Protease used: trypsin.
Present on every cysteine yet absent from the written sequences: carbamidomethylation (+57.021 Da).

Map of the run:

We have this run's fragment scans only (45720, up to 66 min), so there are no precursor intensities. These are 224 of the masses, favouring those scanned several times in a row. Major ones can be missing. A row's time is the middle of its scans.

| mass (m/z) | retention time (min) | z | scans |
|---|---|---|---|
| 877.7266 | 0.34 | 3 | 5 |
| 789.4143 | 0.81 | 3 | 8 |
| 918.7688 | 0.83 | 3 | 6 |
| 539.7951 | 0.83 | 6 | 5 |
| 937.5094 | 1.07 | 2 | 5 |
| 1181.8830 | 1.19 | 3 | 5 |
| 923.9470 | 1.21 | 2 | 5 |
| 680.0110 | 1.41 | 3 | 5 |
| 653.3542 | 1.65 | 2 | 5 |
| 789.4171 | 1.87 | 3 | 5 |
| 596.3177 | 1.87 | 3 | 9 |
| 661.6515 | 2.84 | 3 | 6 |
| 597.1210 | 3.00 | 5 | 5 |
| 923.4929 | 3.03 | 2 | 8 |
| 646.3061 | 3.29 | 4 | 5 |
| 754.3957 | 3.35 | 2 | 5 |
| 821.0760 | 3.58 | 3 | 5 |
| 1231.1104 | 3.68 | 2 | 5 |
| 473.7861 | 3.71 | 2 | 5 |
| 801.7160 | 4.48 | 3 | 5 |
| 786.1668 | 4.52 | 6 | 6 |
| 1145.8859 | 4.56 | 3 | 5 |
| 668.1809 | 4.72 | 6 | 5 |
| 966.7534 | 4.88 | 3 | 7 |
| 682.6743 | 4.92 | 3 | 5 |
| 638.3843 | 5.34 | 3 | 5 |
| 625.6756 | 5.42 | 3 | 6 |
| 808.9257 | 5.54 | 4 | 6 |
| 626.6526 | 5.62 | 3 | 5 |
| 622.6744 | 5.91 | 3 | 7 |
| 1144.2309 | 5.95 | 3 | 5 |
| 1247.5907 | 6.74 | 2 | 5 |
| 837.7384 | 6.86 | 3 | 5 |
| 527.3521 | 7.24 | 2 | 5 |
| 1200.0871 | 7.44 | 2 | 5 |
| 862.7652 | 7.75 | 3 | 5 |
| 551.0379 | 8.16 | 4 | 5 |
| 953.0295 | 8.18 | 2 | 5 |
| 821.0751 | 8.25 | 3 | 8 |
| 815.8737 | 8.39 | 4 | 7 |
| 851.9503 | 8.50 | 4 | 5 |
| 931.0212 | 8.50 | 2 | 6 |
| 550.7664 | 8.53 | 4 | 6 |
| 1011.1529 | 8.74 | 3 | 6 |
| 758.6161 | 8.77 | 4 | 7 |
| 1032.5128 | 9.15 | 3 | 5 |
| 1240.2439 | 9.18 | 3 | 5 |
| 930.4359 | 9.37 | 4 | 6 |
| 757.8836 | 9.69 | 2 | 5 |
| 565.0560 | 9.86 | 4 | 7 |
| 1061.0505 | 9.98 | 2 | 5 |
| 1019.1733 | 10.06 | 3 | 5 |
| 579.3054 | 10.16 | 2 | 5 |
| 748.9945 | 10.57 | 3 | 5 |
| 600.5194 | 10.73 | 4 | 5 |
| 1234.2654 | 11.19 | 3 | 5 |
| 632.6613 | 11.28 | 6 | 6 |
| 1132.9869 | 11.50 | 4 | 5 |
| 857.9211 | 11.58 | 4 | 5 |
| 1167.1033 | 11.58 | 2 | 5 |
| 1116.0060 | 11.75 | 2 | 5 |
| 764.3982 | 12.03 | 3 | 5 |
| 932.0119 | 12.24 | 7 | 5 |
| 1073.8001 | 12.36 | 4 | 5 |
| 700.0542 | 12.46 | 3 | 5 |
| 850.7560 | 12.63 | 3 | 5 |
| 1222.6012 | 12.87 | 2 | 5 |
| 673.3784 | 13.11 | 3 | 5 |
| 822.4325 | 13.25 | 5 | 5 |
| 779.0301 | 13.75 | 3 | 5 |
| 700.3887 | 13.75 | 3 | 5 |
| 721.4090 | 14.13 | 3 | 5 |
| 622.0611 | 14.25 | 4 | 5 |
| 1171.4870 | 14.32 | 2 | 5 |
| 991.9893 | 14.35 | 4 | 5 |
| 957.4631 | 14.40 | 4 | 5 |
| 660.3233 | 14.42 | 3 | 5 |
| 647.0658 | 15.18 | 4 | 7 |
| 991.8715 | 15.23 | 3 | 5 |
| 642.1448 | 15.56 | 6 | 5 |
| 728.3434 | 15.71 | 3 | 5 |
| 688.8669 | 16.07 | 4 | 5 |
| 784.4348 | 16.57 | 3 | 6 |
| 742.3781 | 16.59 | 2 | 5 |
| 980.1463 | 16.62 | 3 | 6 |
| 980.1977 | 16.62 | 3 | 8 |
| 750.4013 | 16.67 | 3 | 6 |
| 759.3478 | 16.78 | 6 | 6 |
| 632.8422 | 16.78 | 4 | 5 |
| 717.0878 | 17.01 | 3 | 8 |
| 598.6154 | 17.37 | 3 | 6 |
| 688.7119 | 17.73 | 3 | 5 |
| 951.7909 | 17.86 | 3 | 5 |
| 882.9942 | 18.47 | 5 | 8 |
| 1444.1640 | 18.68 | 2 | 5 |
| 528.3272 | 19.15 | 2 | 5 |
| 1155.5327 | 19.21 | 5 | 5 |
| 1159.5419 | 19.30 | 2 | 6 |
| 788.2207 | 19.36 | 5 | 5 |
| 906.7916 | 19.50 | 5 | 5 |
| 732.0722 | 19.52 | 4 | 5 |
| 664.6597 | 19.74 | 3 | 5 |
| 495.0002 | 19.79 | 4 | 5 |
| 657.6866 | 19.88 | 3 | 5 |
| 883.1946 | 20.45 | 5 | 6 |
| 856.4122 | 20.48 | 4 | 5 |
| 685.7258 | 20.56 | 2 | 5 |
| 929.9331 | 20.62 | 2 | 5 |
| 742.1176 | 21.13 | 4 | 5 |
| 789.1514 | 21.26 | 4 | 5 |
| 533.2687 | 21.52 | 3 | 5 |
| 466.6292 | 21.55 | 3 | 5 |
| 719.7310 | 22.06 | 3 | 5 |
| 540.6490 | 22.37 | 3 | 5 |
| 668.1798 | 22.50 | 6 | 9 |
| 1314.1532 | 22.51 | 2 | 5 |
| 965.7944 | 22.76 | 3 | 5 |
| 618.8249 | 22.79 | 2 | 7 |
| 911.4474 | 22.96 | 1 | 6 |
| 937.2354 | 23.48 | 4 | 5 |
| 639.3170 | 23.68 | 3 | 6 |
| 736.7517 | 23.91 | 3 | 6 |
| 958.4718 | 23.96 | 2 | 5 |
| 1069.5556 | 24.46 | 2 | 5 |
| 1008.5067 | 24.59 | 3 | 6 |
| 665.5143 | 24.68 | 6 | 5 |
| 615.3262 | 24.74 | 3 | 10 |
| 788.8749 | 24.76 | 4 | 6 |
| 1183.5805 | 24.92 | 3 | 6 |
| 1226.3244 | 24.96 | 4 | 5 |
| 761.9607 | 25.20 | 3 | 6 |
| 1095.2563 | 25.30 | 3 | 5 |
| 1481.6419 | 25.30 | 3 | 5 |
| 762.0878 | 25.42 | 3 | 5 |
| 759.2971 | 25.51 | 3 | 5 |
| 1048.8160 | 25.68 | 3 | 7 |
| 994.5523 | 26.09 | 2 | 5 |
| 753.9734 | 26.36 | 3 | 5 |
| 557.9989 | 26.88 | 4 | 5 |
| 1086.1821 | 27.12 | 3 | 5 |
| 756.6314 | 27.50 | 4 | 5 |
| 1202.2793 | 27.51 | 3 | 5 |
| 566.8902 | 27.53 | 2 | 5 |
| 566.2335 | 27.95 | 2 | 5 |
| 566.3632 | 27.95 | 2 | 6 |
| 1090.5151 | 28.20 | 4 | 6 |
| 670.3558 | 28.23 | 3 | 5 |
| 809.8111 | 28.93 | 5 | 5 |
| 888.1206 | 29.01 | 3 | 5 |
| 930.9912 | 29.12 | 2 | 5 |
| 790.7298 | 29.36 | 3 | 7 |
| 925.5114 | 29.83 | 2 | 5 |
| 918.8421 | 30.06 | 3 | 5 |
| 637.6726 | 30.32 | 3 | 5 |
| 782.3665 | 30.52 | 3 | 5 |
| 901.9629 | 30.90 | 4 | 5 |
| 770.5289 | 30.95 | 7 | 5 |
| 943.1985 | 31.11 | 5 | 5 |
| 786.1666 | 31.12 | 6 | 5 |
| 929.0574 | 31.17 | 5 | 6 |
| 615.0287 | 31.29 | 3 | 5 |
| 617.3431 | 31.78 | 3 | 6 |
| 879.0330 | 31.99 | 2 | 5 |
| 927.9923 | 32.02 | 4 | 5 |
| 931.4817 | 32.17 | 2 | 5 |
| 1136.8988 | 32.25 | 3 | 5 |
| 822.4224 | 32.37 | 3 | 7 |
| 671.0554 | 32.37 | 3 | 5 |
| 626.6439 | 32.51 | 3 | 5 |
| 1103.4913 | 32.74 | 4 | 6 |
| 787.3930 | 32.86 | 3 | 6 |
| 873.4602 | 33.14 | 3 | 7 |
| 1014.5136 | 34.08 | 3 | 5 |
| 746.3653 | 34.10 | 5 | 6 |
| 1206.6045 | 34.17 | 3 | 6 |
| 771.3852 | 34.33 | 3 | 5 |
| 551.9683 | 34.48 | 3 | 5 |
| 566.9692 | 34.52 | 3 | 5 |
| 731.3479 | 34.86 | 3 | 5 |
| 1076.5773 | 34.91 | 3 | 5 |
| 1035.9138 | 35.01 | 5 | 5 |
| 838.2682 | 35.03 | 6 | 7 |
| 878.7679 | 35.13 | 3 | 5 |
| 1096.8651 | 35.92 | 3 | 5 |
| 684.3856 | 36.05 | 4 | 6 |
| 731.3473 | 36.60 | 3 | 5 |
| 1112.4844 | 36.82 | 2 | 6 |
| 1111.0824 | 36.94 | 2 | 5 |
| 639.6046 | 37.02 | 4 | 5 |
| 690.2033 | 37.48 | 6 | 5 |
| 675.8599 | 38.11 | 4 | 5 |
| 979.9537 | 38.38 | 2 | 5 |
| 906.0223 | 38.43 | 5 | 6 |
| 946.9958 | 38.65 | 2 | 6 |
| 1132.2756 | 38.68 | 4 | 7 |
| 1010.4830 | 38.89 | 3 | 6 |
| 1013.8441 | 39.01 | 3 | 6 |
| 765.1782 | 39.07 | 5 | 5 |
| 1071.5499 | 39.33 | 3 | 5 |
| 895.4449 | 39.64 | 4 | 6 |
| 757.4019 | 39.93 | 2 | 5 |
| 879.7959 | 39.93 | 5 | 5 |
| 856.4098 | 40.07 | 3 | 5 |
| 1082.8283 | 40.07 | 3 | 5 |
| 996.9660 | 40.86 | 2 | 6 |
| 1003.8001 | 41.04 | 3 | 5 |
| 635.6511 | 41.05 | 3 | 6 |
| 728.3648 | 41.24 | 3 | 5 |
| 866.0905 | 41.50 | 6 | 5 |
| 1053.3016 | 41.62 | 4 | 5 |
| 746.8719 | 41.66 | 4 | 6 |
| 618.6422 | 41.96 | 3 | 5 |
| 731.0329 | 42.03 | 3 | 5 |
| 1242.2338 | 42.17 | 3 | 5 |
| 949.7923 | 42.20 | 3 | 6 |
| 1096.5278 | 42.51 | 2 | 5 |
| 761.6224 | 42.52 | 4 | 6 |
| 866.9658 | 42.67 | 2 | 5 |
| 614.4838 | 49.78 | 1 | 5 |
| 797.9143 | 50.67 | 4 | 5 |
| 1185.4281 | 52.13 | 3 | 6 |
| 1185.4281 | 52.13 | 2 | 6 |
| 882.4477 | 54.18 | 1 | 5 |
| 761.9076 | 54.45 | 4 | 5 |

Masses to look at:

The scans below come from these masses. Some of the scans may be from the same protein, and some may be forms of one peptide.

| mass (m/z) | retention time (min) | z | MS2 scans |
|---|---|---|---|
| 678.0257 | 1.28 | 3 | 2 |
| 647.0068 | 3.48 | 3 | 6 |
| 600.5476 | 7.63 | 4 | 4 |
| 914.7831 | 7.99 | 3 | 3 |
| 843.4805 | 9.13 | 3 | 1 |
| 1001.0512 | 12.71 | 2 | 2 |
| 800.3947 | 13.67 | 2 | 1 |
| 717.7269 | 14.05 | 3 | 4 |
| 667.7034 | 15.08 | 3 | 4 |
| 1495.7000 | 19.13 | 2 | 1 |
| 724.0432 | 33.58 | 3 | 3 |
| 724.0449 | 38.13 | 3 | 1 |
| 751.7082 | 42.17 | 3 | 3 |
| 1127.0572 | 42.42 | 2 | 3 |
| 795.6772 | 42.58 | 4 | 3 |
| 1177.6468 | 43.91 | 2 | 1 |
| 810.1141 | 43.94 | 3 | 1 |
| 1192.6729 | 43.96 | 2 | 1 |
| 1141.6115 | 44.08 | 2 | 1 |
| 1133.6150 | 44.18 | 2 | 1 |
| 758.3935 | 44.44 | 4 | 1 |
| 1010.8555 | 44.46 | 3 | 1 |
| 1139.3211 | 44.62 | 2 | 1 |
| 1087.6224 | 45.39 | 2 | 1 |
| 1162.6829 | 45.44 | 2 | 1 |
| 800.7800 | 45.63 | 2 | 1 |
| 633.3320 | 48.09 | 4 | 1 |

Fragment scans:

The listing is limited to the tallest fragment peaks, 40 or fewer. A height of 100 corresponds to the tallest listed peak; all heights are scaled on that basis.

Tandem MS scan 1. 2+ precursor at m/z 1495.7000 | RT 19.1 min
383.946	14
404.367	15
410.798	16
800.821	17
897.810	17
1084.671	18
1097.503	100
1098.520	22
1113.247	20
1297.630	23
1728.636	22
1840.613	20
Possible sequences:
1. EDAESYLGESVTEAVITVPAYFNDSQR | uncertain, 60%
Assignments: [(1097.503, "y9"), (1297.630, "y11")]

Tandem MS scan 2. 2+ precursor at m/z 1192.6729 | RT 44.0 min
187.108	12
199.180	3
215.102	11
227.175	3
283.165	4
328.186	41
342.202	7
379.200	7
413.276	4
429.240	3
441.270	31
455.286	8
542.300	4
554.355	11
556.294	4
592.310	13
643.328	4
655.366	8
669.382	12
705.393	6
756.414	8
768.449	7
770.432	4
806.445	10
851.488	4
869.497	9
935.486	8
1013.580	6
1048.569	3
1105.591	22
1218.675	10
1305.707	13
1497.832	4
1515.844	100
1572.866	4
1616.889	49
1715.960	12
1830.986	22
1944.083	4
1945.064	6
Possible sequences:
1. DVLLLDVTPLSLGIETLGGVMTK | secure, 99%
Assignments: [(1515.844, "y15"), (1616.889, "y16"), (328.186, "b3"), (441.270, "b4"), (1105.591, "y11"), (1830.986, "y18"), (1305.707, "y13"), (592.310, "y6"), (187.108, "a2"), (669.382, "b6"), (1715.960, "y17"), (215.102, "b2"), (554.355, "b5"), (1218.675, "y12"), (806.445, "y8"), (869.497, "b8"), (935.486, "y9"), (455.286, "LLLD internal"), (768.449, "b7"), (342.202, "LLD internal"), (379.200, "y3"), (705.393, "y7"), (851.488, "b8-H2O"), (413.276, "a4"), (1497.832, "y15-H2O"), (1944.083, "y19"), (227.175, "LL internal"), (199.180, "LL-CO internal"), (1048.569, "y10")]

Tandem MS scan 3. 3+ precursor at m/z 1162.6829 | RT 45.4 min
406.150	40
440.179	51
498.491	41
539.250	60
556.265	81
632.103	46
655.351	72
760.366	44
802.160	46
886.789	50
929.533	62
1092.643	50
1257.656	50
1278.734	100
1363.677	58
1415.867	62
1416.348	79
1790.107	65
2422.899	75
Possible sequences:
1. GDGLNVVPFIDIMLVLLAIVLSVSTFIAQGKIK with an M+2 precursor | uncertain, 60%
Assignments: [(1278.734, "y12"), (556.265, "b6"), (655.351, "b7"), (539.250, "b6-NH3"), (440.179, "b5-NH3"), (1092.643, "y10")]

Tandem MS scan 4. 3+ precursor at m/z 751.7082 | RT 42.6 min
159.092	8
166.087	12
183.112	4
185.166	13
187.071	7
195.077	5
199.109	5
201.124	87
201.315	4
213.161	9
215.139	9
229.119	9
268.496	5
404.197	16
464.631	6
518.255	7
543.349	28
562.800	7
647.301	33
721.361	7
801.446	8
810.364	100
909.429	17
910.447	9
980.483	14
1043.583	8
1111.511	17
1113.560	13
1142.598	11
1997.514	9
Possible sequences:
1. VIGIDLGTTNSAMAVYEGNEAK | probable, 90%
Assignments: [(810.364, "y7"), (201.124, "y2-NH3"), (647.301, "y6"), (909.429, "y8"), (1111.511, "y10"), (980.483, "y9"), (185.166, "a2"), (1142.598, "b12"), (213.161, "b2"), (229.119, "ID internal"), (518.255, "y5"), (187.071, "EG internal")]

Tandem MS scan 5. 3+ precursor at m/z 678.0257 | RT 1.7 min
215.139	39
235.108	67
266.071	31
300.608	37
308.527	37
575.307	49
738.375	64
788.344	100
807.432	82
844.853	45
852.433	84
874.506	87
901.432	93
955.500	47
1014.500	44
Possible sequences:
1. ITTIFSQINILDFEYSK | probable, 90%
Assignments: [(788.344, "y6"), (901.432, "y7"), (1014.500, "y8"), (215.139, "b2")]

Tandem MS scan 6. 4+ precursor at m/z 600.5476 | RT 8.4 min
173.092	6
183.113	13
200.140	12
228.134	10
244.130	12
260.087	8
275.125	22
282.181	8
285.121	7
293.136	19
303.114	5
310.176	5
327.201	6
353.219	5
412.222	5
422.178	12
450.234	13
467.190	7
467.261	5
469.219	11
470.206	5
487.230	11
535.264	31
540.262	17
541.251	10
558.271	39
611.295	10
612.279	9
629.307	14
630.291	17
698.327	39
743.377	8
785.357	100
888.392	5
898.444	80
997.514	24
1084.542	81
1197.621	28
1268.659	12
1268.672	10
Possible sequences:
1. QVVCAASDGATAALSVISYLEHH | secure, 99%
Assignments: [(785.357, "y6"), (1084.542, "y9"), (898.444, "y7"), (698.327, "y5"), (558.271, "b5"), (535.264, "y4"), (1197.621, "y10"), (997.514, "y8"), (275.125, "y2-H2O"), (293.136, "y2"), (540.262, "b5-H2O"), (629.307, "b6"), (244.130, "ATA internal"), (200.140, "a2"), (422.178, "y3"), (1268.659, "y11"), (487.230, "b4"), (469.219, "b4-H2O"), (611.295, "b6-H2O"), (228.134, "b2"), (612.279, "b6-NH3"), (260.087, "SDG internal"), (173.092, "AT internal"), (327.201, "b3"), (888.392, "b9"), (310.176, "b3-NH3"), (470.206, "b4-NH3"), (303.114, "CAA internal")]

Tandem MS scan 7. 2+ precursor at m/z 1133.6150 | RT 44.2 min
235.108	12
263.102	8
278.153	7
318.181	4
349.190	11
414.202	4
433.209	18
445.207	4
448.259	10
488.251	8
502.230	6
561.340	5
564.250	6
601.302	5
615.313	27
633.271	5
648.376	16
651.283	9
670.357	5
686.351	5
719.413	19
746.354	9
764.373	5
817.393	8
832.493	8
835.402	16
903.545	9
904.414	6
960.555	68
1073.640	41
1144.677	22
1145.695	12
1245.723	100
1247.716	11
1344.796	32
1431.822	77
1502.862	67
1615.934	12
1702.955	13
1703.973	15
Possible sequences:
1. DFLGMSLASVTAIGAIASLVAMK | secure, 99%
Assignments: [(1245.723, "y13"), (1431.822, "y15"), (960.555, "y10"), (1502.862, "y16"), (1073.640, "y11"), (1344.796, "y14"), (1144.677, "y12"), (719.413, "y7"), (433.209, "b4"), (648.376, "y6"), (835.402, "b8"), (235.108, "a2"), (1615.934, "y17"), (349.190, "y3"), (448.259, "y4"), (746.354, "b7-H2O"), (651.283, "b6"), (817.393, "b8-H2O"), (832.493, "y8"), (263.102, "b2"), (278.153, "y2"), (564.250, "b5"), (764.373, "b7"), (561.340, "y5"), (633.271, "b6-H2O"), (318.181, "FLG internal")]

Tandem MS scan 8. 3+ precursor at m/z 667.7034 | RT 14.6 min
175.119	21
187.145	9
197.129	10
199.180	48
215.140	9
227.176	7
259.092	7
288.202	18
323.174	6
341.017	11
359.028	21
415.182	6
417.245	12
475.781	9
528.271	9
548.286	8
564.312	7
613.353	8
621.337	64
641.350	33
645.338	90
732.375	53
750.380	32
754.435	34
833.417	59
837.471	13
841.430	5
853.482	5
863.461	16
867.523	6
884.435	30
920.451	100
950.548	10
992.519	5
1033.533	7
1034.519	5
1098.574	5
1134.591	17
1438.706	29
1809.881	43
Possible sequences:
1. ILGVEEIITLSTSPMELR | secure, 99%
Assignments: [(920.451, "y8"), (645.338, "y5"), (833.417, "y7"), (732.375, "y6"), (199.180, "a2"), (754.435, "b7"), (641.350, "b6"), (175.119, "y1"), (288.202, "y2"), (1134.591, "y10"), (417.245, "y3"), (950.548, "b9-H2O"), (197.129, "IT-H2O internal"), (215.140, "IT internal"), (187.145, "IT-CO internal"), (548.286, "y4"), (613.353, "a6"), (227.176, "b2"), (1033.533, "y9"), (259.092, "EE internal"), (323.174, "y5²⁺"), (415.182, "GVEE internal"), (867.523, "b8")]

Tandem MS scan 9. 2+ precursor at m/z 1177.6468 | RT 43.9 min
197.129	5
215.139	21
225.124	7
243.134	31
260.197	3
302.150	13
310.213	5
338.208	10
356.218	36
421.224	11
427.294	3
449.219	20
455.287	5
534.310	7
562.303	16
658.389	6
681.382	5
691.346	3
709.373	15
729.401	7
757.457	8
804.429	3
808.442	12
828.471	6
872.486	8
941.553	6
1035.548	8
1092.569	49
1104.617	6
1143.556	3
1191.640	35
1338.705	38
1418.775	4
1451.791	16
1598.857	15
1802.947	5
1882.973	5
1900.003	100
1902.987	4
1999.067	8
Possible sequences:
1. ELIVPGFFIFVGYDVNNAVLK | secure, 99%
Assignments: [(1900.003, "y17"), (1092.569, "y10"), (1338.705, "y12"), (356.218, "b3"), (1191.640, "y11"), (243.134, "b2"), (215.139, "a2"), (449.219, "PGFF internal"), (562.303, "PGFFI internal"), (1451.791, "y13"), (709.373, "PGFFIF internal"), (1598.857, "y14"), (302.150, "PGF internal"), (338.208, "b3-H2O"), (757.457, "y7"), (1999.067, "y18"), (1035.548, "y9"), (872.486, "y8"), (225.124, "b2-H2O"), (658.389, "y6"), (1104.617, "y20-NH3²⁺"), (1882.973, "y17-NH3"), (310.213, "IVP internal"), (455.287, "b4"), (197.129, "VP internal"), (1802.947, "y16"), (260.197, "y2"), (427.294, "a4")]

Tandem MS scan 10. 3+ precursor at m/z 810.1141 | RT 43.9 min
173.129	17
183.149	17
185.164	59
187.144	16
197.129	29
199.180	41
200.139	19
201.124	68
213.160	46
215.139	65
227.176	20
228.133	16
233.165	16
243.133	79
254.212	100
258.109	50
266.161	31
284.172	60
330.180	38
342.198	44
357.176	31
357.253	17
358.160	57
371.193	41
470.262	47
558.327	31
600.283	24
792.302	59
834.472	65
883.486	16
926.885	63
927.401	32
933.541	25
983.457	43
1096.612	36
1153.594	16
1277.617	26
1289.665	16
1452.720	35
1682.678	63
Possible sequences:
1. LSFLPQIDLSAFYVYLSNPIK | probable, 90%
Assignments: [(201.124, "b2"), (834.472, "y7"), (330.180, "b3-H2O"), (1096.612, "y9"), (558.327, "b5"), (933.541, "y8"), (173.129, "a2"), (357.253, "y3")]

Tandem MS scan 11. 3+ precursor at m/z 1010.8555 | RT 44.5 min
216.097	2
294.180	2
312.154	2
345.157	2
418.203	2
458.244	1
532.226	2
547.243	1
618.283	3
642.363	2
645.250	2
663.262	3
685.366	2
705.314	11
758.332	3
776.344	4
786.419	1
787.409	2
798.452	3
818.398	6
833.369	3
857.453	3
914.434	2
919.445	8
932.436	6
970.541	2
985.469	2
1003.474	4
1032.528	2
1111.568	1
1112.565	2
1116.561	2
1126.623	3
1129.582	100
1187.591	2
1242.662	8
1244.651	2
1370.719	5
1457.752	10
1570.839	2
Possible sequences:
1. DTLSDMLGVALACLISQIPLTLSAENER | uncertain, 50%
2. DTLSDMLGVALACLISQIPLTISAENER | uncertain, 50%
Assignments (best match): [(1129.582, "y10"), (705.314, "y6"), (1457.752, "y13"), (919.445, "y8"), (1242.662, "y11"), (932.436, "b9"), (818.398, "y7"), (1370.719, "y12"), (1003.474, "b10"), (776.344, "b7"), (663.262, "b6"), (618.283, "y5"), (833.369, "b8"), (758.332, "b7-H2O"), (914.434, "b9-H2O"), (1032.528, "y9"), (312.154, "b3-H2O"), (1187.591, "b12"), (1116.561, "b11"), (418.203, "y3"), (1112.565, "y10-NH3"), (985.469, "b10-H2O"), (645.250, "b6-H2O"), (345.157, "LAC internal"), (216.097, "SQ internal"), (532.226, "b5"), (1570.839, "y14"), (547.243, "y4"), (1111.568, "y10-H2O"), (458.244, "LACL internal")]

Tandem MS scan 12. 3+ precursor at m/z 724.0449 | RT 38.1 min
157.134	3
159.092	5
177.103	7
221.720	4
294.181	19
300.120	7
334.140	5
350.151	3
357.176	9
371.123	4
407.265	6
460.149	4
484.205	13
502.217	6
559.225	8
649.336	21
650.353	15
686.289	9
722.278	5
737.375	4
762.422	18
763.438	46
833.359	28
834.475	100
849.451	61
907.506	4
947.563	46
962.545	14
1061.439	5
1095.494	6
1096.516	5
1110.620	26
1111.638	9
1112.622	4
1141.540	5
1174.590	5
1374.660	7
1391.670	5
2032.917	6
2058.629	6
Possible sequences:
1. GFEAM[Oxidation]STLIELLSLCQTLK | probable, 90%
Assignments: [(849.451, "y7"), (649.336, "y5"), (762.422, "y6"), (962.545, "y8"), (177.103, "a2"), (1095.494, "b10"), (722.278, "b7-H2O"), (334.140, "b3")]
Likely also present: IDDGTPSDCVYLAINELFK (3+, m/z 724.02): y2 294.181, y3 407.265, b5 502.217, y5 650.353, y6 763.438, y7 834.475, y8 947.563, y9 1110.620

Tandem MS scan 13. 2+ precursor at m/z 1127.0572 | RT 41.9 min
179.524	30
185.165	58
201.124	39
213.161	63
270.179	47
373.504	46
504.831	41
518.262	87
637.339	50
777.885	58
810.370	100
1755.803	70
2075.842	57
Same neutral mass as scan 4, in a different charge state. Recurring here: that scan's b2, y5 and y7.
Possible sequences:
1. VIGIDLGTTNSAMAVYEGNEAK | uncertain, 60%
Assignments: [(810.370, "y7"), (518.262, "y5"), (1755.803, "y17"), (213.161, "b2"), (185.165, "a2"), (270.179, "b3"), (201.124, "y2-NH3")]

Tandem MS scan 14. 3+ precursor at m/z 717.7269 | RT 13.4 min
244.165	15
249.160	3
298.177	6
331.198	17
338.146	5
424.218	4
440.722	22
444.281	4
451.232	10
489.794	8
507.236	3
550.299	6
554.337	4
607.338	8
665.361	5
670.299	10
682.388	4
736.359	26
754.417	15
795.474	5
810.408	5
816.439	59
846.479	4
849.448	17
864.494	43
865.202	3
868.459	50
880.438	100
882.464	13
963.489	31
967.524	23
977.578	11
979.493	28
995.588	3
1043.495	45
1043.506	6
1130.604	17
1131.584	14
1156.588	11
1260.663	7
Possible sequences:
1. QNVVLGALSIIYPLYM[Oxidation]GGAR | uncertain, 45%
2. QNVVIGALSIIYPLYM[Oxidation]GGAR | uncertain, 45%
Assignments (best match): [(880.438, "y8"), (816.439, "y8-CH4SO"), (1043.495, "y9"), (864.494, "b9-H2O"), (440.722, "y8²⁺"), (1156.588, "y10"), (977.578, "b10-H2O"), (670.299, "y6"), (665.361, "b7-NH3"), (795.474, "b8"), (682.388, "b7"), (554.337, "b5"), (424.218, "b4-NH3"), (995.588, "b10"), (507.236, "y5")]

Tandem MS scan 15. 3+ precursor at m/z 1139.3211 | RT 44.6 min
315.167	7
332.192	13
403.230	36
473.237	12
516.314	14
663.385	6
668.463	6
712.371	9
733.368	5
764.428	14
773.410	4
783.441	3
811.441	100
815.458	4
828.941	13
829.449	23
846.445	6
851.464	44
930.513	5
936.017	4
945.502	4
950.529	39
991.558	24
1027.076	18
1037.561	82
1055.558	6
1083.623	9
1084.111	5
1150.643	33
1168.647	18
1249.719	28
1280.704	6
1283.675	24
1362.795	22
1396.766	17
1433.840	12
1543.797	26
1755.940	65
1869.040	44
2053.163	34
Possible sequences:
1. RGDGLNVVPFIDIM[Oxidation]LVLLAIVLSVSTFIAQGK with an M+1 precursor | secure, 99%
Assignments: [(811.441, "b8"), (1037.561, "y10"), (1755.940, "b16"), (851.464, "y8"), (1869.040, "b17"), (950.529, "y9"), (403.230, "y4"), (2053.163, "b19"), (1150.643, "y11"), (1249.719, "y12"), (1543.797, "b14"), (1283.675, "b12"), (991.558, "b18²⁺"), (829.449, "b15²⁺ iso1"), (1362.795, "y13"), (1168.647, "b11"), (1027.076, "b19²⁺"), (1396.766, "b13"), (764.428, "y7"), (516.314, "y5"), (332.192, "y3"), (828.941, "b15²⁺"), (473.237, "PFID internal"), (1433.840, "y14"), (712.371, "b7"), (1083.623, "b20²⁺"), (315.167, "y3-NH3"), (663.385, "y6"), (1055.558, "b10"), (783.441, "a8")]

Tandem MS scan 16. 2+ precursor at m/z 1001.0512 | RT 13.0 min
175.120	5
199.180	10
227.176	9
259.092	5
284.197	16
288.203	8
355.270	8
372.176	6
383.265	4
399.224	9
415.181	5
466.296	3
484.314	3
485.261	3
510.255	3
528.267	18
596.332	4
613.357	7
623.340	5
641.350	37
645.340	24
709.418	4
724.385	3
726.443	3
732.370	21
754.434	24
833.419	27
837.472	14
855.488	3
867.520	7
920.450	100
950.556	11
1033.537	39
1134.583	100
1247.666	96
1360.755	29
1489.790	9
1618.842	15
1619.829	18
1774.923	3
Same neutral mass as scan 8, at another charge, but 2 min earlier. Recurring here: that scan's y1, y2, y5, y6, y7, y8, y9 and y10.
Possible sequences:
1. ILGVEEIITLSTSPMELR | secure, 99%
Assignments: [(920.450, "y8"), (1134.583, "y10"), (1247.666, "y11"), (1033.537, "y9"), (641.350, "b6"), (1360.755, "y12"), (833.419, "y7"), (645.340, "y5"), (754.434, "b7"), (732.370, "y6"), (284.197, "b3"), (1618.842, "y14"), (950.556, "b9-H2O"), (199.180, "a2"), (227.176, "b2"), (1489.790, "y13"), (399.224, "LGVE internal"), (355.270, "a4"), (288.203, "y2"), (613.357, "a6"), (867.520, "b8"), (372.176, "EEI internal"), (175.120, "y1"), (415.181, "GVEE internal"), (259.092, "EE internal"), (623.340, "b6-H2O"), (383.265, "b4"), (485.261, "EEII internal"), (726.443, "a7"), (1774.923, "y16")]

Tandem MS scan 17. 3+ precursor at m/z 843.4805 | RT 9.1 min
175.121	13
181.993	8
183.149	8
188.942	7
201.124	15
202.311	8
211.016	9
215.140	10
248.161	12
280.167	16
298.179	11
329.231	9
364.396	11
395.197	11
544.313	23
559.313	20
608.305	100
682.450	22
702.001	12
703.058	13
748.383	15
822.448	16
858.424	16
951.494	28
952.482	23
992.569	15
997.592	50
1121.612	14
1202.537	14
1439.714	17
Possible sequences:
1. KDVLLLDVTPLSLGIETLGGVM[Oxidation]TK | probable, 90%
Assignments: [(608.305, "y6"), (997.592, "b9"), (951.494, "y9"), (544.313, "y6-CH4SO"), (682.450, "b6"), (280.167, "VTP-H2O internal"), (822.448, "y8"), (201.124, "VT internal"), (248.161, "y2"), (298.179, "VTP internal"), (395.197, "y3"), (215.140, "TL internal")]

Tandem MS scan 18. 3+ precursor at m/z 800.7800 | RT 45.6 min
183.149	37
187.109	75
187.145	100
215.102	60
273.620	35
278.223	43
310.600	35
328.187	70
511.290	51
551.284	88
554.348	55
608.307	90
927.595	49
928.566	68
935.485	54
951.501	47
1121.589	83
Against scan 2, this peptide measures about 15.99 Da heavier. Recurring here: scan 2's b2, b3 and b5. Shifted by that mass: scan 2's y6 to 608.307, y11 to 1121.589.
Possible sequences:
1. DVLLLDVTPLSLGIETLGGVM[Oxidation]TK | probable, 90%
Assignments: [(608.307, "y6"), (551.284, "y5"), (1121.589, "y11"), (187.109, "a2"), (328.187, "b3"), (215.102, "b2"), (554.348, "b5")]

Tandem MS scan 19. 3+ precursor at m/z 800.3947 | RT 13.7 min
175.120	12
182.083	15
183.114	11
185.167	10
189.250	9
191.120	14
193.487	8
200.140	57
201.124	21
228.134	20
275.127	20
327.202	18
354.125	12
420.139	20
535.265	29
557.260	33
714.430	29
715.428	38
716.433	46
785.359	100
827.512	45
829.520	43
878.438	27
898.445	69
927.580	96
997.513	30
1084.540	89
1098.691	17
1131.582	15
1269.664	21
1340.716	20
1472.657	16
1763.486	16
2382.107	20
Same neutral mass as scan 6, in a different charge state, but 5 min later. The peaks in common include that scan's b2, b3, y4, y6, y7, y8 and y9.
Possible sequences:
1. QVVCAASDGATAALSVISYLEHH | probable, 90%
Assignments: [(785.359, "y6"), (1084.540, "y9"), (898.445, "y7"), (200.140, "a2"), (997.513, "y8"), (535.265, "y4"), (275.127, "y2-H2O"), (228.134, "b2"), (327.202, "b3")]

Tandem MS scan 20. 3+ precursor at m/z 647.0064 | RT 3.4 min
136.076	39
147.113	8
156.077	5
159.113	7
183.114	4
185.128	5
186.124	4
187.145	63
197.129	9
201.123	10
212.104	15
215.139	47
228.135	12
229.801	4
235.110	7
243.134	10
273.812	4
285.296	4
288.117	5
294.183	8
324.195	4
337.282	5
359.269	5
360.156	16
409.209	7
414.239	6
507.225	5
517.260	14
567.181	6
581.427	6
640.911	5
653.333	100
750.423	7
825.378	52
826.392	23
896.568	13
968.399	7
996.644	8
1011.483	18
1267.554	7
Possible sequences:
1. TLIDATLSLSVGDPFDFK | probable, 90%
Assignments: [(653.333, "y5"), (187.145, "a2"), (825.378, "y7"), (215.139, "b2"), (1011.483, "y9"), (360.156, "DPF internal"), (201.123, "LS internal"), (197.129, "b2-H2O"), (147.113, "y1"), (294.183, "y2"), (409.209, "y3"), (507.225, "PFDF internal"), (183.114, "LS-H2O internal")]

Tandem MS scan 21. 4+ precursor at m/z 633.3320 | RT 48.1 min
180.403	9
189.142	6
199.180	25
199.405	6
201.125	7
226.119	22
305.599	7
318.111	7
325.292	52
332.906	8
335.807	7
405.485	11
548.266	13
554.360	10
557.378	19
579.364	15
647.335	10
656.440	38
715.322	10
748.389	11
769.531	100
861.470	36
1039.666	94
Possible sequences:
1. GVPQIEVTFDIDANGILTVSAQDK | uncertain, 60%
Assignments: [(861.470, "y8"), (548.266, "y5"), (748.389, "y7"), (647.335, "y6")]

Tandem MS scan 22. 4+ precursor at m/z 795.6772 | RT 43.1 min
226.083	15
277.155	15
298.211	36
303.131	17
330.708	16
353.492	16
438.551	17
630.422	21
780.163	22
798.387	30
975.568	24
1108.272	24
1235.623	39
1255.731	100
Possible sequences:
1. VVVISVDEHDNIFVDDKPTNLEALSAVIK | uncertain, 60%
Assignments: [(1255.731, "y12"), (298.211, "b3"), (630.422, "y6")]

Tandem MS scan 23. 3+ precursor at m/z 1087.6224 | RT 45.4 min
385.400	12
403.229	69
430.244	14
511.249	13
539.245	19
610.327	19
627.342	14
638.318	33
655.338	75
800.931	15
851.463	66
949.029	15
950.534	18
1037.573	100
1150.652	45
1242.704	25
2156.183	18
Possible sequences:
1. GDGLNVVPFIDIM[Oxidation]LVLLAIVLSVSTFIAQGK with an M+2 precursor | uncertain, 60%
Assignments: [(1037.573, "y10"), (655.338, "b7"), (403.229, "y4"), (851.463, "y8"), (1150.652, "y11"), (638.318, "b7-NH3"), (539.245, "b6-NH3"), (950.534, "y9")]

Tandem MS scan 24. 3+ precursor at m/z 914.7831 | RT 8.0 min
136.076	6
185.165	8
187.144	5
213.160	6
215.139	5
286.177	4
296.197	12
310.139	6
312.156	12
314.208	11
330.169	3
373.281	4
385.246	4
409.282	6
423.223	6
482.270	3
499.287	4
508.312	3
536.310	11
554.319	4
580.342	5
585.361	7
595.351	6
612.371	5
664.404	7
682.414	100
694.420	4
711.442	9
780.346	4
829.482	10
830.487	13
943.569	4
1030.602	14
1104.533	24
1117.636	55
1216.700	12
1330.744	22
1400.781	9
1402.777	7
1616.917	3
Possible sequences:
1. AGGLGIFLSFALTCYFEPFEMPFK | uncertain, 45%
Assignments: [(136.076, "immonium Y")]
Likely also present: VITLANVSSLFPPDLIK (2+, m/z 914.04): b2 213.160, b3 314.208, y3 373.281, y5 585.361, b6 612.371, y6 682.414, b7 711.442, y7 829.482, y13 1400.781

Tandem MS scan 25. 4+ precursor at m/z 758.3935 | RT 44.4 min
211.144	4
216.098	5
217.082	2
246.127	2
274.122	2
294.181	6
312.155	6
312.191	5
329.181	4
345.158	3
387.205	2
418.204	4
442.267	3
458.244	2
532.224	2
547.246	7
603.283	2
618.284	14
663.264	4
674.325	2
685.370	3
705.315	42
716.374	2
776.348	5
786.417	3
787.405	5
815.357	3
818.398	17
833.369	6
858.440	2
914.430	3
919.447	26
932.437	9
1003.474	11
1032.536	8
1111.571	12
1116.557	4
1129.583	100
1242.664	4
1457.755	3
Possible sequences:
1. DTLSDMLGVALACLISQIPLTLSAENER | uncertain, 50%
2. DTLSDMLGVALACLISQIPLTISAENER | uncertain, 50%
Assignments (best match): [(1129.583, "y10"), (705.315, "y6"), (919.447, "y8"), (818.398, "y7"), (618.284, "y5"), (1111.571, "y10-H2O"), (1003.474, "b10"), (932.437, "b9"), (1032.536, "y9"), (547.246, "y4"), (294.181, "PLT-H2O internal"), (312.155, "b3-H2O"), (833.369, "b8"), (776.348, "b7"), (312.191, "PLT internal"), (216.098, "SQ internal"), (418.204, "y3"), (1242.664, "y11"), (663.264, "b6"), (1116.557, "b11"), (329.181, "ISQ internal"), (211.144, "IP internal"), (345.158, "LAC internal"), (914.430, "b9-H2O"), (1457.755, "y13"), (442.267, "LISQ internal"), (815.357, "b8-H2O"), (217.082, "b2"), (532.224, "b5"), (387.205, "CLI internal"), (246.127, "CL-CO internal"), (458.244, "LACL internal"), (274.122, "CL internal")]

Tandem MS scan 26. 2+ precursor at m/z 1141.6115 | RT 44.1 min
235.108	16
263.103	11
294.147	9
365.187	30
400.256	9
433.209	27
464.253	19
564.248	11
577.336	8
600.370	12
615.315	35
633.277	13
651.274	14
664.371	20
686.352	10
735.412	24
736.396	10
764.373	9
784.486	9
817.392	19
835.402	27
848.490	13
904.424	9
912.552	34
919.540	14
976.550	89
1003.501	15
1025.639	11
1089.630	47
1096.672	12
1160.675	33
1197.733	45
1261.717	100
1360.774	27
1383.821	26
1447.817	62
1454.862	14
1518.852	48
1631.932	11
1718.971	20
Relative to scan 7, the neutral mass is about 15.99 Da heavier. Recurring here: that scan's b2, b4, b5, b6, b7 and b8. Moved by the same mass: scan 7's y2 to 294.147, y3 to 365.187, y4 to 464.253, y5 to 577.336, y6 to 664.371.
Possible sequences:
1. DFLGMSLASVTAIGAIASLVAM[Oxidation]K | secure, 99%
Assignments: [(1261.717, "y13"), (976.550, "y10"), (1447.817, "y15"), (1518.852, "y16"), (1089.630, "y11"), (912.552, "y10-CH4SO"), (1160.675, "y12"), (365.187, "y3"), (835.402, "b8"), (1360.774, "y14"), (433.209, "b4"), (1383.821, "y15-CH4SO"), (735.412, "y7"), (664.371, "y6"), (1718.971, "y18"), (817.392, "b8-H2O"), (464.253, "y4"), (235.108, "a2"), (1003.501, "b10-H2O"), (1454.862, "y16-CH4SO"), (651.274, "b6"), (848.490, "y8"), (633.277, "b6-H2O"), (1096.672, "y12-CH4SO"), (600.370, "y6-CH4SO"), (1025.639, "y11-CH4SO"), (564.248, "b5"), (263.103, "b2"), (1631.932, "y17"), (400.256, "y4-CH4SO"), (294.147, "y2"), (764.373, "b7"), (784.486, "y8-CH4SO"), (904.424, "b9-H2O"), (577.336, "y5")]

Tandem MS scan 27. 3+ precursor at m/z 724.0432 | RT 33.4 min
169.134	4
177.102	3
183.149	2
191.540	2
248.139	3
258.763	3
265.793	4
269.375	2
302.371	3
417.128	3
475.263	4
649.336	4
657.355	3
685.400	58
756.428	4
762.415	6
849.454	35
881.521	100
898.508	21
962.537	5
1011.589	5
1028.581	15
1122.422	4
Same precursor as scan 12, but 5 min earlier. The peaks in common include scan 12's y5, y6, y7 and y8.
Possible sequences:
1. GFEAM[Oxidation]STLIELLSLCQTLK | uncertain, 60%
Assignments: [(849.454, "y7"), (762.415, "y6"), (962.537, "y8"), (649.336, "y5"), (177.102, "a2")]

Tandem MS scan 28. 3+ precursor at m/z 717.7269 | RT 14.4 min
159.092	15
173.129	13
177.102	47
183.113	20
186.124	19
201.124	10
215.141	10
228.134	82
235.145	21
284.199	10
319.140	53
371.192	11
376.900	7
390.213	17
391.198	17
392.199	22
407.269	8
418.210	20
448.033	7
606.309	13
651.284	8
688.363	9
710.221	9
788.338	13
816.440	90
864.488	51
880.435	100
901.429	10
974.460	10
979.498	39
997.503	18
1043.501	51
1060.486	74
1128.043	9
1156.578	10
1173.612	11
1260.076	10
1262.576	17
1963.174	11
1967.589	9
Possible sequences:
1. QNVVLGALSIIYPLYM[Oxidation]GGAR | outside chance, 30%
2. QNVVIGALSIIYPLYM[Oxidation]GGAR | outside chance, 30%
Assignments (best match): [(880.435, "y8"), (816.440, "y8-CH4SO"), (864.488, "b9-H2O"), (1043.501, "y9"), (979.498, "y9-CH4SO"), (392.199, "y7²⁺"), (1156.578, "y10")]

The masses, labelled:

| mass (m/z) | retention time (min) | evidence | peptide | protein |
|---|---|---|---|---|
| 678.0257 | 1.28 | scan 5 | ITTIFSQINILDFEYSK | L-glutamate gamma-semialdehyde dehydrogenase (A0AAW8XE22) |
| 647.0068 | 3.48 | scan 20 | TLIDATLSLSVGDPFDFK | L-glutamate gamma-semialdehyde dehydrogenase (A0AAW8XE22) |
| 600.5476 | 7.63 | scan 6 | QVVCAASDGATAALSVISYLEHH | trxB |
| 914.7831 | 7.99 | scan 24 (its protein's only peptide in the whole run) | AGGLGIFLSFALTCYFEPFEMPFK (only a guess) | Undecaprenyl-phosphate N-acetylglucosaminyl 1-phosphate transferase (A0A6F8EMV9), if the peptide is right (rests on one peptide) |
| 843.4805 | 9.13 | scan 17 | KDVLLLDVTPLSLGIETLGGVM[Oxidation]TK | dnaK |
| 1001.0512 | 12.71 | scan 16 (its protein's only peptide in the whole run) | ILGVEEIITLSTSPMELR | ureF (rests on one peptide) |
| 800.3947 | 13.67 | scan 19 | QVVCAASDGATAALSVISYLEHH | trxB |
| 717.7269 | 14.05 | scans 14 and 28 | QNVVLGALSIIYPLYM[Oxidation]GGAR (I or L uncertain) | Outer membrane protein assembly factor YaeT (A0A6F8EI13) |
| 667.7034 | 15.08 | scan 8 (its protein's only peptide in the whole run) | ILGVEEIITLSTSPMELR | ureF (rests on one peptide) |
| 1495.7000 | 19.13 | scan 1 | EDAESYLGESVTEAVITVPAYFNDSQR (uncertain) | dnaK, if the peptide is right |
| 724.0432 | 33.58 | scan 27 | GFEAM[Oxidation]STLIELLSLCQTLK (uncertain) | ribH, if the peptide is right |
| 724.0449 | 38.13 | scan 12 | GFEAM[Oxidation]STLIELLSLCQTLK | ribH |
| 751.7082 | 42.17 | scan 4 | VIGIDLGTTNSAMAVYEGNEAK | dnaK |
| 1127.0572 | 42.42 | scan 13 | VIGIDLGTTNSAMAVYEGNEAK (uncertain) | dnaK, if the peptide is right |
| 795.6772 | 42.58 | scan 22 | VVVISVDEHDNIFVDDKPTNLEALSAVIK (uncertain) | a variant or close relative of exbD, if the peptide is right |
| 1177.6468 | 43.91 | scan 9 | ELIVPGFFIFVGYDVNNAVLK | a variant or close relative of trxB |
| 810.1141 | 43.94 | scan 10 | LSFLPQIDLSAFYVYLSNPIK | Outer membrane protein assembly factor YaeT (A0A6F8EI13) |
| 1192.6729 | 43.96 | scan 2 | DVLLLDVTPLSLGIETLGGVMTK | dnaK |
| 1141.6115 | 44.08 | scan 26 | DFLGMSLASVTAIGAIASLVAM[Oxidation]K | Ubiquinol-cytochrome c reductase iron-sulfur subunit (A0A0L0PLF0) |
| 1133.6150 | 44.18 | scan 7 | DFLGMSLASVTAIGAIASLVAMK | Ubiquinol-cytochrome c reductase iron-sulfur subunit (A0A0L0PLF0) |
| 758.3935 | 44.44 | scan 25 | DTLSDMLGVALACLISQIPLTLSAENER (I or L uncertain) | L-glutamate gamma-semialdehyde dehydrogenase (A0AAW8XE22) |
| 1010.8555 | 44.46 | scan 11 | DTLSDMLGVALACLISQIPLTLSAENER (I or L uncertain) | L-glutamate gamma-semialdehyde dehydrogenase (A0AAW8XE22) |
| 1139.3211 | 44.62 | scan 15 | RGDGLNVVPFIDIM[Oxidation]LVLLAIVLSVSTFIAQGK with an M+1 precursor | exbD |
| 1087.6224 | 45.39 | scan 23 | GDGLNVVPFIDIM[Oxidation]LVLLAIVLSVSTFIAQGK with an M+2 precursor (uncertain) | exbD, if the peptide is right |
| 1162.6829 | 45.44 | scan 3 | GDGLNVVPFIDIMLVLLAIVLSVSTFIAQGKIK with an M+2 precursor (uncertain) | exbD, if the peptide is right |
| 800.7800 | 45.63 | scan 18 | DVLLLDVTPLSLGIETLGGVM[Oxidation]TK | dnaK |
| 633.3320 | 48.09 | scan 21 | GVPQIEVTFDIDANGILTVSAQDK (uncertain) | a variant or close relative of dnaK, if the peptide is right |

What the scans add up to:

- Scans 2, 4, 17 and 18: 3 peptides of Chaperone protein DnaK (dnaK, Q9ZMW4). These scans cover residues 4-25 and 381-404 of its 620 residues. Scans 1, 13 and 21 may belong here too.
- Scans 5, 11, 20 and 25: 3 peptides of L-glutamate gamma-semialdehyde dehydrogenase (RGC53_04580, A0AAW8XE22). These scans cover residues 178-194, 795-812 and 1048-1075 of its 1185 residues.
- Scans 6, 9 and 19: 2 peptides of Thioredoxin reductase (trxB, P56431) or of its close relatives.
- Scans 10 and 14: 2 peptides of Outer membrane protein assembly factor YaeT (A0A6F8EI13). These scans cover residues 83-103 and 168-187 of its 510 residues. Scan 28 may belong here too.